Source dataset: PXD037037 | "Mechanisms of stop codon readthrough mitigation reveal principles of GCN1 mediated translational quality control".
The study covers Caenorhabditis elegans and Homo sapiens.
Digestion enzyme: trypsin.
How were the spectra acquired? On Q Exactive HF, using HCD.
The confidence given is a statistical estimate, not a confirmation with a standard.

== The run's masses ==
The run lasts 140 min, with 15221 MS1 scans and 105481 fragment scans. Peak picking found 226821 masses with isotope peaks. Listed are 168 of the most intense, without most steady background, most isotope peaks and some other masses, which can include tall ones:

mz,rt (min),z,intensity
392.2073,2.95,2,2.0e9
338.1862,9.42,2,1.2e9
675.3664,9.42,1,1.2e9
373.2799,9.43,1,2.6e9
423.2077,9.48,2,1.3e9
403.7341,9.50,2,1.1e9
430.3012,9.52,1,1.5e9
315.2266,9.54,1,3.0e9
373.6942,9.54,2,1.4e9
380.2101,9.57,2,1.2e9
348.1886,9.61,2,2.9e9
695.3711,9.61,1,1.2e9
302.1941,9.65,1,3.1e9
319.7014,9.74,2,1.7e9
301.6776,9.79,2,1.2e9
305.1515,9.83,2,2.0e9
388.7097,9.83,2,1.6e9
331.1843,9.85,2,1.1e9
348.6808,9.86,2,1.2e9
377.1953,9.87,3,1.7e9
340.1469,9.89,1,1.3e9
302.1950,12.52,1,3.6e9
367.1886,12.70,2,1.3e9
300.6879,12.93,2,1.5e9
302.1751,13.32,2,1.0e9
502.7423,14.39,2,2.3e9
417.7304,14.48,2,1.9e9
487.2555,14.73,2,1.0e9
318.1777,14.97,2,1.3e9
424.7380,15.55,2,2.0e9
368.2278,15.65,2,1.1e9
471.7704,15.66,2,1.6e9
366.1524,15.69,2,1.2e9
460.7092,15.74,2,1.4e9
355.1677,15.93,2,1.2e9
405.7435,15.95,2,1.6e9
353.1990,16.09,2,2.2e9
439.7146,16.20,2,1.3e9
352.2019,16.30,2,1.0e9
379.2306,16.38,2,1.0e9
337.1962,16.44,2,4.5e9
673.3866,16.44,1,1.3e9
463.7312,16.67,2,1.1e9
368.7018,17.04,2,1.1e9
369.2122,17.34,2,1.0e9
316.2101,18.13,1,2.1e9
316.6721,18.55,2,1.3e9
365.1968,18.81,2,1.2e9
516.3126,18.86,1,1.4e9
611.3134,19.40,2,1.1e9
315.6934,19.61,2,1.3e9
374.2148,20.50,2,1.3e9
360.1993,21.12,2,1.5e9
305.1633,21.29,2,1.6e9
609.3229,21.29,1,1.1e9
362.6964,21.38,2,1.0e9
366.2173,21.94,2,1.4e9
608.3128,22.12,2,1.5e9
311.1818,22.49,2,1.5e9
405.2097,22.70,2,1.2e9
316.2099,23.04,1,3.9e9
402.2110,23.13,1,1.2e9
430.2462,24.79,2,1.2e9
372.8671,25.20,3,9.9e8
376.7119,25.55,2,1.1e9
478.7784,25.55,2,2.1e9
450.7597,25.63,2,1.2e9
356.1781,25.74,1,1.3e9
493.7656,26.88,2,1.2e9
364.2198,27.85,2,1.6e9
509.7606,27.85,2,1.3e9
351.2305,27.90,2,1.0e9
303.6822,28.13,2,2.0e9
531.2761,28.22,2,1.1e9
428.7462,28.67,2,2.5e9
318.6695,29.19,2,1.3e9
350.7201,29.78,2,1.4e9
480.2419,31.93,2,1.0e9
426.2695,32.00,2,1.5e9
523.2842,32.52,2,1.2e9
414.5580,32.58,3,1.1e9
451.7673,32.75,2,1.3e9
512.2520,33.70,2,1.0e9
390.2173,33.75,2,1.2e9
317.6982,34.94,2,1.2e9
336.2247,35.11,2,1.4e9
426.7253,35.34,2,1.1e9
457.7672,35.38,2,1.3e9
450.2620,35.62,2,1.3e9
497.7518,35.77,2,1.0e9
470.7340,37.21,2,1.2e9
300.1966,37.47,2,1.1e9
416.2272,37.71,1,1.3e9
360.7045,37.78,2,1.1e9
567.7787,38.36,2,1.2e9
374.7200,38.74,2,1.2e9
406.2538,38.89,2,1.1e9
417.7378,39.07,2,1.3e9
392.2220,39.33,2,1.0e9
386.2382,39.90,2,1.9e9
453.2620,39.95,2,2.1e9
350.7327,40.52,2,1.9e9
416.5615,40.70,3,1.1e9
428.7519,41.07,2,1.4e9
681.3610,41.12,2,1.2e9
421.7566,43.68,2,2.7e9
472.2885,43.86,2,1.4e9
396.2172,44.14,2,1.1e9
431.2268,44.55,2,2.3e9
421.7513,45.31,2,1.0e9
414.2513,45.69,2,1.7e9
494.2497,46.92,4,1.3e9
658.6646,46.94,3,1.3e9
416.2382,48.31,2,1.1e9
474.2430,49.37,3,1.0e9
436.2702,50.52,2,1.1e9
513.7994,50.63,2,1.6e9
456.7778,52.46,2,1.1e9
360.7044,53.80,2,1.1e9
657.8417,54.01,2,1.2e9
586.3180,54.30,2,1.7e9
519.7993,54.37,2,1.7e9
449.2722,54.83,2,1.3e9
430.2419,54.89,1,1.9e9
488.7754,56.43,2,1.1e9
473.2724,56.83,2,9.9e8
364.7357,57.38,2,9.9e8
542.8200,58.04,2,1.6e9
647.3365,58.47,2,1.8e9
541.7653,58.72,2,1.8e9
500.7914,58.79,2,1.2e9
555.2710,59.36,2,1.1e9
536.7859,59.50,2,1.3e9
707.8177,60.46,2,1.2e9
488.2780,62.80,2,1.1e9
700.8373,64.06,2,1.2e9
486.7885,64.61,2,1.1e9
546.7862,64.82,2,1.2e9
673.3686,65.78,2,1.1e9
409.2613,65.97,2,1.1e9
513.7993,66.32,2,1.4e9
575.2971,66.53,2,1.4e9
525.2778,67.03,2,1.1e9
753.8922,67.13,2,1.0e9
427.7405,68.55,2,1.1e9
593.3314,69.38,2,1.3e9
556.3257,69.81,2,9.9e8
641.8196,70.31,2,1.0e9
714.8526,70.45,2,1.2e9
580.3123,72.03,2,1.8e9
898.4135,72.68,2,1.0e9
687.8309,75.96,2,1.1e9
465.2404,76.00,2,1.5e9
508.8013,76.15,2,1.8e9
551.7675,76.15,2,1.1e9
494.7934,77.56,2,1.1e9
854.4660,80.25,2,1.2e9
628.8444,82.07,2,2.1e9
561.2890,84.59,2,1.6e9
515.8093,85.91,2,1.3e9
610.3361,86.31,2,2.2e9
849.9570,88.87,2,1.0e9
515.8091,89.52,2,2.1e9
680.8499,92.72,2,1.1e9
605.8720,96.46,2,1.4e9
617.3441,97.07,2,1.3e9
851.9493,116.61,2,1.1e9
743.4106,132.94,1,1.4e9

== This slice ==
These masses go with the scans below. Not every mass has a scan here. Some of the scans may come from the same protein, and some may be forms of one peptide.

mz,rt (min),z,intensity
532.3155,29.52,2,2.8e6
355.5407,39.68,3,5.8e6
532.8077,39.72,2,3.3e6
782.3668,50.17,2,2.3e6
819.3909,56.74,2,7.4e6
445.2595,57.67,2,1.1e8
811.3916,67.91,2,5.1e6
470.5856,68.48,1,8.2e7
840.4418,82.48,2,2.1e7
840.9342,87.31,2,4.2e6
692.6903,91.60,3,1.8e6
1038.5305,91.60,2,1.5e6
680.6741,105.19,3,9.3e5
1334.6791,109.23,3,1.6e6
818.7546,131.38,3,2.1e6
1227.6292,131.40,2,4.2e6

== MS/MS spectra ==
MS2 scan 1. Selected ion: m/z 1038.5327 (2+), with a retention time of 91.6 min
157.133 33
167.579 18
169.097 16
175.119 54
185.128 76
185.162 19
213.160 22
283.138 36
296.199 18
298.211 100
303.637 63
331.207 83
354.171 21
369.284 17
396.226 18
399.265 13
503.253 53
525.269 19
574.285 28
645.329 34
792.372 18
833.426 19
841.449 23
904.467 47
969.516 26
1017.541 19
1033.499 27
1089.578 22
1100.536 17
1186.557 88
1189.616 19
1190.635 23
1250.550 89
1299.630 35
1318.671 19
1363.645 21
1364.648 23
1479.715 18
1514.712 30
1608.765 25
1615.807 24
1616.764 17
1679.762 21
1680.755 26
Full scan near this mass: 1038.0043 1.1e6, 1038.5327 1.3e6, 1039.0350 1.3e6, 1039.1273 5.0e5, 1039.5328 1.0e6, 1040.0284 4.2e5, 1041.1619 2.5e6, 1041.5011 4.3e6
Matched peaks: y1 +R = 175.119, y3 +GV = 331.207, y5 +GD = 503.253, y6 +A = 574.285, y7 +A = 645.329, y8 +M[Oxidation] = 792.372, y11 +GAL = 1033.499, y13 +GC[Carbamidomethyl] = 1250.550, y14 +L = 1363.645, y17 +TNT = 1679.762, b2 +AL = 185.128, b3 +L = 298.211, y9-CH4SO = 841.449, y13-CH4SO = 1186.557, a2 = 157.133, int. LV-CO = 185.162, int. LV = 213.160, y14 iso1 = 1364.648, y17 iso1 = 1680.755
Candidate sequences: {"ALLVTNTLGC[Carbamidomethyl]GALM[Oxidation]AAGDGVR": "secure"}
Protein: Mpv17-like protein 2 (MPV17L2, Q567V2, Homo sapiens)

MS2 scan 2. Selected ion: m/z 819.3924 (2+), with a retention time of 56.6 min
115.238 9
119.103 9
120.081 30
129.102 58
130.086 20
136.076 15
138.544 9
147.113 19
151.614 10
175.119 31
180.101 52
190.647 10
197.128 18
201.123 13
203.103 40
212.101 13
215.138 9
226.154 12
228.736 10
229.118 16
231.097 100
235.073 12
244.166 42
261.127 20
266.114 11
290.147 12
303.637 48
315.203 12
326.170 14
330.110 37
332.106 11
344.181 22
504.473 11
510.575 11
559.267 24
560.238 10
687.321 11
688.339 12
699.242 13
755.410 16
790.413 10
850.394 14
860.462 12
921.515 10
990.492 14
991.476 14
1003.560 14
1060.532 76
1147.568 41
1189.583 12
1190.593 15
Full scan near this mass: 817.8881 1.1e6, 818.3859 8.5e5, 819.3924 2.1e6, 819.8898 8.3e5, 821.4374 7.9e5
Matched peaks: y1 +K = 147.113, y2 +P = 244.166, y3 +A = 315.203, y5 +DE = 559.267, y7 +YQ = 850.394, y9 +PL = 1060.532, y10 +S = 1147.568, b2 +TE = 231.097, b3 +I = 344.181, y1-H2O = 129.102, y1-NH3 = 130.086, y2-H2O = 226.154, b3-H2O = 326.170, b5-H2O = 560.238, a2 = 203.103, int. M[Oxidation]S = 235.073, int. IM[Oxidation] = 261.127, Y immonium = 136.076
Candidate sequences: {"TEIM[Oxidation]SPLYQDEAPK": "secure"}
Protein: pre-rRNA 2'-O-ribose RNA methyltransferase FTSJ3 (FTSJ3, Q8IY81, Homo sapiens)

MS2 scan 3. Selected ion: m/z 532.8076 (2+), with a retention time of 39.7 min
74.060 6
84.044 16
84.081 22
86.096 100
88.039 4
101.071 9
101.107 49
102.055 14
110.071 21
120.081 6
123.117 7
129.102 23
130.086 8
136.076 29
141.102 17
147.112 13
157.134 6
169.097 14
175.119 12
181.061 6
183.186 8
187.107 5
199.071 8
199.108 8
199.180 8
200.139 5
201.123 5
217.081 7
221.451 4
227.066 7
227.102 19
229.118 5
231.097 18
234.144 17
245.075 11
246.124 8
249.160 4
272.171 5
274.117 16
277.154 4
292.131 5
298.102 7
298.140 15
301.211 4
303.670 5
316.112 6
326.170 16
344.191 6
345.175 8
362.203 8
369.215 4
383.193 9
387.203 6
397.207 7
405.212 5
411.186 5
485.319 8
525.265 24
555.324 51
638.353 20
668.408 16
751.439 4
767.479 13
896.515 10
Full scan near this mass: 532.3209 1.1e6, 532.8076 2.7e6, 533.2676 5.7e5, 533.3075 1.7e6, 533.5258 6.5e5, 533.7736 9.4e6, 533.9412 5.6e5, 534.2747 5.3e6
Matched peaks: y1 +R = 175.119, y2 +P = 272.171, y4 +PK[Carboxymethyl] = 555.324, y5 +L = 668.408, y6 +V = 767.479, y7 +E = 896.515, b2 +AP = 169.097, b3 +E = 298.140, b4 +V = 397.207, a2 = 141.102, a4 = 369.215, int. PEV = 326.170, E-H2O immonium = 84.044, L/I immonium = 86.096, E immonium = 102.055
Candidate sequences: {"APEVLPK[Carboxymethyl]PR": "favoured"}
Protein: Cytochrome c oxidase subunit 6C (COX6C, P09669, Homo sapiens), if the peptide is right

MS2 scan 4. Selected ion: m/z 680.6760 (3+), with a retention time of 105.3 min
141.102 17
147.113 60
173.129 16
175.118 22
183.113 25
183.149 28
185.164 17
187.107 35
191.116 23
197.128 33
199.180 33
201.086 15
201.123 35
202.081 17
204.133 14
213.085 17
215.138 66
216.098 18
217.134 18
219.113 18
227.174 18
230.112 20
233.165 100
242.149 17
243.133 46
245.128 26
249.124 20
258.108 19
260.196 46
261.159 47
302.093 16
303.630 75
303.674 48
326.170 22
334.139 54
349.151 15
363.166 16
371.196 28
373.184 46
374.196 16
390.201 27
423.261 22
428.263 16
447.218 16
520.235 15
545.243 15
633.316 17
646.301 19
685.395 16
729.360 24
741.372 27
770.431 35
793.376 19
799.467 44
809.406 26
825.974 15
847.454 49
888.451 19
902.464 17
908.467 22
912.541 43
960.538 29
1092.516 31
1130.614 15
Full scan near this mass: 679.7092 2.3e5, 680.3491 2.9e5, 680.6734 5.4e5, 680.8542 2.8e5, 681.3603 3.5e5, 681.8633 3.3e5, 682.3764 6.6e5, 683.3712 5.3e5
Matched peaks: nothing assigned
Candidate sequences: no reliable match

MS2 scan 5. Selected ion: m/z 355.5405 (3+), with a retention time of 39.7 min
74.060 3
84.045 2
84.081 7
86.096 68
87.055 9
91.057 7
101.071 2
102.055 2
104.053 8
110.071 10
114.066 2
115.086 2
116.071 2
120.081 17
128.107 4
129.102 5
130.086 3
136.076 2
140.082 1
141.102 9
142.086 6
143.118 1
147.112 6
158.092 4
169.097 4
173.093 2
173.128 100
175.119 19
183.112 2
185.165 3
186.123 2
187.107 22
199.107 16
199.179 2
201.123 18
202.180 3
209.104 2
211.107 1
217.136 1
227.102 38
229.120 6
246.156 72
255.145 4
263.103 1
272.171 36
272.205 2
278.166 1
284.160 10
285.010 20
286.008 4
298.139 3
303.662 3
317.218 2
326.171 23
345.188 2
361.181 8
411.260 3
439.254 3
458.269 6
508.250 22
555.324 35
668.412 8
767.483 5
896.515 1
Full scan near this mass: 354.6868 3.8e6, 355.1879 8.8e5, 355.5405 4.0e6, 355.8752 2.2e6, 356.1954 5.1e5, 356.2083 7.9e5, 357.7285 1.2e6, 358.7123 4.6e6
Matched peaks: y1 +R = 175.119, y2 +P = 272.171, y3 +K[Carboxymethyl] = 458.269, y4 +P = 555.324, y4++ = 278.166, y5 +L = 668.412, y6 +V = 767.483, y7 +E = 896.515, b2 +AP = 169.097, b3 +E = 298.139, y1-NH3 = 158.092, y2-NH3 = 255.145, a2 = 141.102, int. PEV = 326.171, int. PEVL = 439.254, E-H2O immonium = 84.045, L/I immonium = 86.096, E immonium = 102.055
Candidate sequences: {"APEVLPK[Carboxymethyl]PR": "favoured"}
Protein: Cytochrome c oxidase subunit 6C (COX6C, P09669, Homo sapiens), if the peptide is right

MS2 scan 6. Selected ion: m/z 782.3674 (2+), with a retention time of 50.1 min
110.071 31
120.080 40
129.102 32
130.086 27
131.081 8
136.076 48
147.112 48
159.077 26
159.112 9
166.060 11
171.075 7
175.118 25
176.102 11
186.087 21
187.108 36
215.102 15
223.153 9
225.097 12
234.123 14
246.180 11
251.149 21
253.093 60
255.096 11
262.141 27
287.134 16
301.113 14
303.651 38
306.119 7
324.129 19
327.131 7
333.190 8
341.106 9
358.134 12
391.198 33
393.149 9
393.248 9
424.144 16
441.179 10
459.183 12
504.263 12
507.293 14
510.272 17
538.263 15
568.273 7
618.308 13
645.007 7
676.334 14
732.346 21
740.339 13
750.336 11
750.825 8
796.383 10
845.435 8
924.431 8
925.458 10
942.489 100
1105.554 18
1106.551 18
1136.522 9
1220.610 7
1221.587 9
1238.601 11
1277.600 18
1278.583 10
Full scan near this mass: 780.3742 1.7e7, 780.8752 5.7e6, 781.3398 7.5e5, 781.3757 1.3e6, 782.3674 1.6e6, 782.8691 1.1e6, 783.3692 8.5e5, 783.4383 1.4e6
Matched peaks: y1 +K = 147.112, y2 +D = 262.141, y4 +EL = 504.263, y5 +N = 618.308, y6 +N = 732.346, y7 +L = 845.435, y8 +P = 942.489, y9 +Y = 1105.554, y11 +GD = 1277.600, b2 +TG = 159.077, b3 +Q = 287.134, b5 +GD = 459.183, y1-H2O = 129.102, y1-NH3 = 130.086, y8-NH3 = 925.458, b4-NH3 = 327.131, a2 = 131.081, int. QGD = 301.113, int. NNE = 358.134, int. PLNNE = 568.273, Y immonium = 136.076, y9 iso1 = 1106.551
Candidate sequences: {"TGQGDYPLNNELDK": "secure"}
Protein: E3 UFM1-protein ligase 1 (UFL1, O94874, Homo sapiens)

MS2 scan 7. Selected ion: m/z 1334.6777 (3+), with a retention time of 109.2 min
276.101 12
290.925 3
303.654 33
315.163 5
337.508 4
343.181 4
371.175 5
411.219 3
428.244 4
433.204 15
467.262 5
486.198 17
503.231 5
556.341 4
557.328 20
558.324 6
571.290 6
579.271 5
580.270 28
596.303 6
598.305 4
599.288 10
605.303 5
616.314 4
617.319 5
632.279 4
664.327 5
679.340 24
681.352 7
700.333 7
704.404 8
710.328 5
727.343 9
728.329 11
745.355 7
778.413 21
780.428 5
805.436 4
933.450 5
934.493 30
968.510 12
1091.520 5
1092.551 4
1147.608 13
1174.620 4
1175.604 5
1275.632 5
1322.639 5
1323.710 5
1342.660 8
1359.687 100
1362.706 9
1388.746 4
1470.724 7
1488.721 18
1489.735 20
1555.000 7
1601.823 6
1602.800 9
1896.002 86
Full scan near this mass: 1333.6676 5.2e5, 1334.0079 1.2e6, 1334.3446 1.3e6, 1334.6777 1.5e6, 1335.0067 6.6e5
Matched peaks: nothing assigned
Candidate sequences: not identified

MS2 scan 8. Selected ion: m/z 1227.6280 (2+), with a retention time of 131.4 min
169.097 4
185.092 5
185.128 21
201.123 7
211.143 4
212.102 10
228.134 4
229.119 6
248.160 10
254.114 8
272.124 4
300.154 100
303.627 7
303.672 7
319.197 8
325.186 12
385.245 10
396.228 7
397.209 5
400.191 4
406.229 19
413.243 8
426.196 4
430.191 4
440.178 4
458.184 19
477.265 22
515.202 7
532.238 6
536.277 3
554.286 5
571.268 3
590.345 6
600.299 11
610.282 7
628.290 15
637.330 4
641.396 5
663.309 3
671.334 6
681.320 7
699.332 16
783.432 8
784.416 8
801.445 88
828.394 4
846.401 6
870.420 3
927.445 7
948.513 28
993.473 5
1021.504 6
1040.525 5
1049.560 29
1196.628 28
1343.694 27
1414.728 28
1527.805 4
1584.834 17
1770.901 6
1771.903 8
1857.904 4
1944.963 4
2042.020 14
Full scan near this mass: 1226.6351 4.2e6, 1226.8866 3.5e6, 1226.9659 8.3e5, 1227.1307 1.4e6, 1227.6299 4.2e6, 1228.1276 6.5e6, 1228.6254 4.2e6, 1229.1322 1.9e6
Matched peaks: y2 +TK = 248.160, y3 +A = 319.197, y4 +S = 406.229, y5 +A = 477.265, y6 +I = 590.345, y8 +PN = 801.445, y9 +F = 948.513, y10 +T = 1049.560, y11 +F = 1196.628, y12 +F = 1343.694, y13 +A = 1414.728, y14 +L = 1527.805, y15 +G = 1584.834, y17 +GE = 1770.901, y19 +SS = 1944.963, y20 +P = 2042.020, y20++ = 1021.504, b2 +AL = 185.128, b3 +D = 300.154, b4 +L = 413.243, b9 = 870.420, b10 +G = 927.445, b11 +L = 1040.525, y8-H2O = 783.432, y8-NH3 = 784.416, a4 = 385.245, int. PS = 185.092, int. LD-CO = 201.123, int. LP = 211.143, int. PN = 212.102, int. NI = 228.134, int. LD = 229.119, int. PSS-H2O = 254.114, int. PSS = 272.124, int. PNI = 325.186, int. PSSGE = 458.184, y17 iso1 = 1771.903
Candidate sequences: {"ALDLPSSGEGLAFFTFPNIASATK": "secure"}
Protein: Heme oxygenase 1 (HMOX1, P09601, Homo sapiens)

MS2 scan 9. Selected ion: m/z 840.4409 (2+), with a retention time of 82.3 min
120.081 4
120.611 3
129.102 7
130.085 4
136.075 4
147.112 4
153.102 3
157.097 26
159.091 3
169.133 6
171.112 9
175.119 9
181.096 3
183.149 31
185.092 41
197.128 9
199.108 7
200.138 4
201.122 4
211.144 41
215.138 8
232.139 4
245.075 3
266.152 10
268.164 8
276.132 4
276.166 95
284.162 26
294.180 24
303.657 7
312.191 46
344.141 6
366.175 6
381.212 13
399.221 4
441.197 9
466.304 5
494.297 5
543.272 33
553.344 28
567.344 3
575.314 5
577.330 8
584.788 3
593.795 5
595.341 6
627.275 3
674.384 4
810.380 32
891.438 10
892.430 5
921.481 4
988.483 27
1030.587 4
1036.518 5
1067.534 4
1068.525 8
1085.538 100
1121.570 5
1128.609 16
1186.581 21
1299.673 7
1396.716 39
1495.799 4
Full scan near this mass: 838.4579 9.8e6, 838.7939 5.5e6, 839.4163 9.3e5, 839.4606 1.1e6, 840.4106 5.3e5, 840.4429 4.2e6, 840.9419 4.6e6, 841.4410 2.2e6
Matched peaks: y1 +R = 175.119, y2 +T = 276.166, y5 +ALD = 575.314, y6 +V = 674.384, y8 +GC[Carbamidomethyl] = 891.438, y9 +P = 988.483, y10 +P = 1085.538, y10++ = 543.272, y11 +T = 1186.581, y11++ = 593.795, y12 +L = 1299.673, y13 +P = 1396.716, y14 +V = 1495.799, b2 +SP = 185.092, b3 +V = 284.162, b4 +P = 381.212, b5 +L = 494.297, b6 +T = 595.341, y10-H2O = 1067.534, y10-NH3 = 1068.525, y11-H2O++ = 584.788, b3-H2O = 266.152, b6-H2O = 577.330, a2 = 157.097, a5 = 466.304, int. PV-CO = 169.133, int. VA = 171.112, int. TP-H2O = 181.096, int. PL-CO = 183.149, int. PV = 197.128, int. TP = 199.108, int. PL = 211.144, int. LT = 215.138, int. PVP = 294.180, int. PLT = 312.191, int. VALD = 399.221
Candidate sequences: {"SPVPLTPPGC[Carbamidomethyl]VALDTR": "secure"}
Protein: Mpv17-like protein 2 (MPV17L2, Q567V2, Homo sapiens)

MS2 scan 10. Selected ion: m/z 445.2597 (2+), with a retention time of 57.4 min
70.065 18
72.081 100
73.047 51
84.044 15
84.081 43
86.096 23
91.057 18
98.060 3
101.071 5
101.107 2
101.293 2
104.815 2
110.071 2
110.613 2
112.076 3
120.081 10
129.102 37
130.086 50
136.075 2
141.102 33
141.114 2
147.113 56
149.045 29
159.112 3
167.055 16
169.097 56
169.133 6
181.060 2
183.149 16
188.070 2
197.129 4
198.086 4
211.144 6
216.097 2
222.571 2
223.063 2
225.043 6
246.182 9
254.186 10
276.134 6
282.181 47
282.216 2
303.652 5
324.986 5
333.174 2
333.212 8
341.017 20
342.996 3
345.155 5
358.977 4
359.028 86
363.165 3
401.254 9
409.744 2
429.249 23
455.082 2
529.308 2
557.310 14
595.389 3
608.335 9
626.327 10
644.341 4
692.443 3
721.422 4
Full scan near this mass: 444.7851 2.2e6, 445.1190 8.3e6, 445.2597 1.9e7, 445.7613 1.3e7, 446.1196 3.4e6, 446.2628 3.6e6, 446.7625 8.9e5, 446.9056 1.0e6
Matched peaks: y1 +K = 147.113, y3 +VS = 333.212, b2 +IP = 211.144, b4 +FA = 429.249, b5 +Q = 557.310, y1-H2O = 129.102, y1-NH3 = 130.086, a2 = 183.149, a4 = 401.254, P immonium = 70.065, V immonium = 72.081, Q-NH3 immonium = 84.044, K-NH3 immonium = 84.081, L/I immonium = 86.096, Q immonium = 101.071, K immonium = 101.107, F immonium = 120.081
Candidate sequences: {"IPFAQVSK": "outside chance", "IPFAQSVK": "outside chance"}
The peaks leave doubt about the order of one residue pair.
Protein: Uncharacterized protein (C08F8.3, S6FN37, Caenorhabditis elegans), if the peptide is right

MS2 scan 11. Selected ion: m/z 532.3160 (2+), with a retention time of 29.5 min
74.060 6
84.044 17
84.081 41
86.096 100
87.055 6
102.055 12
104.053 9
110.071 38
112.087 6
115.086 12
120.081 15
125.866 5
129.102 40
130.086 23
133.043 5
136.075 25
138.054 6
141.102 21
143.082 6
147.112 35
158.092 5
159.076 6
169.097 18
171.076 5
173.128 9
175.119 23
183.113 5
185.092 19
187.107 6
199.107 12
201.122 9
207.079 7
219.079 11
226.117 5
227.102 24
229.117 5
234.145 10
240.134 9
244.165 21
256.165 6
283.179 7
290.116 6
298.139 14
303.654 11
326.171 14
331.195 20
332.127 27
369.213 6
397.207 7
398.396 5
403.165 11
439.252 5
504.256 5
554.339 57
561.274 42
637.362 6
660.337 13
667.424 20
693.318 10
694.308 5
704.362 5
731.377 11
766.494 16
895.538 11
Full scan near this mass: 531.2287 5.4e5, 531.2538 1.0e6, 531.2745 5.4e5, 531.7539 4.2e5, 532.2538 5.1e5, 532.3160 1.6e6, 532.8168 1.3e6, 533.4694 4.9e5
Matched peaks: y1 +R = 175.119, y4 +PK[Carbamidomethyl]P = 554.339, y5 +L = 667.424, y6 +V = 766.494, y7 +E = 895.538, b2 +AP = 169.097, b3 +E = 298.139, b4 +V = 397.207, y1-NH3 = 158.092, a2 = 141.102, a4 = 369.213, int. PEV = 326.171, int. PEVL = 439.252, E-H2O immonium = 84.044, L/I immonium = 86.096, E immonium = 102.055, R-NH3 immonium = 112.087
Candidate sequences: {"APEVLPK[Carbamidomethyl]PR": "favoured"}
Protein: Cytochrome c oxidase subunit 6C (COX6C, P09669, Homo sapiens), if the peptide is right

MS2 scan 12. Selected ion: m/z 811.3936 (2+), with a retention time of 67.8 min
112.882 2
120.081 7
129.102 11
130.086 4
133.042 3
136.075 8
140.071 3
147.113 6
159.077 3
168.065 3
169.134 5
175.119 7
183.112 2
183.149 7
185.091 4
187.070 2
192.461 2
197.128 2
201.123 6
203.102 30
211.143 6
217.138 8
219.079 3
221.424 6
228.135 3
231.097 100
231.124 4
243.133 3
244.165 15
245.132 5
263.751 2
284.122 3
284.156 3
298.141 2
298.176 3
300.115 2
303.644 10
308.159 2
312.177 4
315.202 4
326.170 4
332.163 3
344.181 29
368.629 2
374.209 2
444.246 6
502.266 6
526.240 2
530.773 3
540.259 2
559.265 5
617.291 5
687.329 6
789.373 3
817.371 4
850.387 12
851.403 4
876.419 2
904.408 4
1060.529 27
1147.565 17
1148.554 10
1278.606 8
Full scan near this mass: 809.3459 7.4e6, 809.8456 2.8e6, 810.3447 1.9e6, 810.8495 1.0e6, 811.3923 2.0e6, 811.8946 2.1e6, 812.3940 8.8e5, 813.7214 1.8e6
Against scan 2, this peptide measures about 16.00 Da lighter. Shared peaks include that scan's b2, b3, y1, y2, y3, y7, y9 and y10.
Matched peaks: y1 +K = 147.113, y2 +P = 244.165, y3 +A = 315.202, y4 +E = 444.246, y6 +QD = 687.329, y7 +Y = 850.387, y9 +PL = 1060.529, y9++ = 530.773, y10 +S = 1147.565, y11 +M = 1278.606, b2 +TE = 231.097, b3 +I = 344.181, y1-H2O = 129.102, y1-NH3 = 130.086, y3-NH3 = 298.176, b3-H2O = 326.170, a2 = 203.102, int. PL-CO = 183.149, int. SP = 185.091, int. PL = 211.143, int. IM-CO = 217.138, int. MS = 219.079, int. EI = 243.133, int. IM = 245.132, int. EAP = 298.141, int. IMS = 332.163, int. PLY = 374.209, int. PLYQ = 502.266, int. PLYQD = 617.291, Y immonium = 136.075
Candidate sequences: {"TEIMSPLYQDEAPK": "secure"}
Protein: pre-rRNA 2'-O-ribose RNA methyltransferase FTSJ3 (FTSJ3, Q8IY81, Homo sapiens)

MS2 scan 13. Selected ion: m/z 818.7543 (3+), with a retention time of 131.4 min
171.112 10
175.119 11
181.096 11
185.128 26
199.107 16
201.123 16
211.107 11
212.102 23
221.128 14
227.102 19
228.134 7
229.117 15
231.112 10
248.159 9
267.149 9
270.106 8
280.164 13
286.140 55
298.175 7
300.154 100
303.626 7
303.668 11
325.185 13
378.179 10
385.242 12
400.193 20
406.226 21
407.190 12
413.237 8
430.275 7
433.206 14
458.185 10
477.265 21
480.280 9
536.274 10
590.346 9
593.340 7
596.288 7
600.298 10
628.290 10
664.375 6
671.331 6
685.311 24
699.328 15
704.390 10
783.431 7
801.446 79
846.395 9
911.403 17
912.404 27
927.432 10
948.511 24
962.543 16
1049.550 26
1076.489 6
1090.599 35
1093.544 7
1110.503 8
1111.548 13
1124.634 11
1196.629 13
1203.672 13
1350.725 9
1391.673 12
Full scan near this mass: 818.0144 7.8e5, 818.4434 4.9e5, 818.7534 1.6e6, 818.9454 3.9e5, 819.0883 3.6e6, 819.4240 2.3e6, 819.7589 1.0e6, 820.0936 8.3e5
The same neutral mass as scan 8, at another charge and at about the same time. Shared peaks include that scan's y2, y4, y5, y6, y8, y9, y10 and y11.
Matched peaks: y2 +TK = 248.159, y4 +SA = 406.226, y5 +A = 477.265, y6 +I = 590.346, y7 +N = 704.390, y8 +P = 801.446, y9 +F = 948.511, y10 +T = 1049.550, y11 +F = 1196.629, b2 +AL = 185.128, b3 +D = 300.154, b4 +L = 413.237, b10 = 927.432, b12 +LA = 1111.548, y8-H2O = 783.431, b12-H2O = 1093.544, a4 = 385.242, int. LPS-H2O = 280.164, int. LPS = 298.175, int. PNI = 325.185, int. PSSGE = 458.185
Candidate sequences: {"ALDLPSSGEGLAFFTFPNIASATK": "secure"}
Protein: Heme oxygenase 1 (HMOX1, P09601, Homo sapiens)

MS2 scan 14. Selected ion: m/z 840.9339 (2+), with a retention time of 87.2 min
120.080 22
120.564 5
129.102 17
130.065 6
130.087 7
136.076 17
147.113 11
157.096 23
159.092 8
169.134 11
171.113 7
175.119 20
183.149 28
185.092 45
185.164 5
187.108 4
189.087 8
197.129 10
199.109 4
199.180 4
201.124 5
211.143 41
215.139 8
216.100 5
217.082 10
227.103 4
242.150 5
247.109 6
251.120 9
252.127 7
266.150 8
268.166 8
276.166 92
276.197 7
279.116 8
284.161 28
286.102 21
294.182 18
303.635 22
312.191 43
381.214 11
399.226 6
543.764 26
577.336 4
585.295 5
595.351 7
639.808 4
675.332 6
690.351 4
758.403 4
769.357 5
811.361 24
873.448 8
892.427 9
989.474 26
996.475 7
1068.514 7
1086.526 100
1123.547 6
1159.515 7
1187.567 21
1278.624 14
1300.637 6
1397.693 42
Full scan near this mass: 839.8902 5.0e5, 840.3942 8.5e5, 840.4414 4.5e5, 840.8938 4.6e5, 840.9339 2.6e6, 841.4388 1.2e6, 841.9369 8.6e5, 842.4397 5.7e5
Matched peaks: nothing assigned
Candidate sequences: unidentified

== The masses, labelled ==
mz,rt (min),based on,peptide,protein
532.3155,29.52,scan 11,APEVLPK[Carbamidomethyl]PR (uncertain),"COX6C, if the peptide is right"
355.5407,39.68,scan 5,APEVLPK[Carboxymethyl]PR (uncertain),"COX6C, if the peptide is right"
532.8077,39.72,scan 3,APEVLPK[Carboxymethyl]PR (uncertain),"COX6C, if the peptide is right"
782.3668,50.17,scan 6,TGQGDYPLNNELDK,UFL1
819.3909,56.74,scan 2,TEIM[Oxidation]SPLYQDEAPK,FTSJ3
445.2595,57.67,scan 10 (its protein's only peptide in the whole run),IPFAQVSK (only a guess),"C08F8.3, if the peptide is right (rests on one peptide)"
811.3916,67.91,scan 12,TEIMSPLYQDEAPK,FTSJ3
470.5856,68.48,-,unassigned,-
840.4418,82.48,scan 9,SPVPLTPPGC[Carbamidomethyl]VALDTR,MPV17L2
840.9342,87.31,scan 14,unassigned,-
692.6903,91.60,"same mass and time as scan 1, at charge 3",ALLVTNTLGC[Carbamidomethyl]GALM[Oxidation]AAGDGVR,MPV17L2
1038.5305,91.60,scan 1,ALLVTNTLGC[Carbamidomethyl]GALM[Oxidation]AAGDGVR,MPV17L2
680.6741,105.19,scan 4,unassigned,-
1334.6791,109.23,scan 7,unassigned,-
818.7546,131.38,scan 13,ALDLPSSGEGLAFFTFPNIASATK,HMOX1
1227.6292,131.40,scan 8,ALDLPSSGEGLAFFTFPNIASATK,HMOX1

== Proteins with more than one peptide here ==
- Scans 1 and 9: 2 peptides of Mpv17-like protein 2 (MPV17L2, Q567V2, Homo sapiens). These scans cover residues 24-44 and 189-204 of its 206 residues.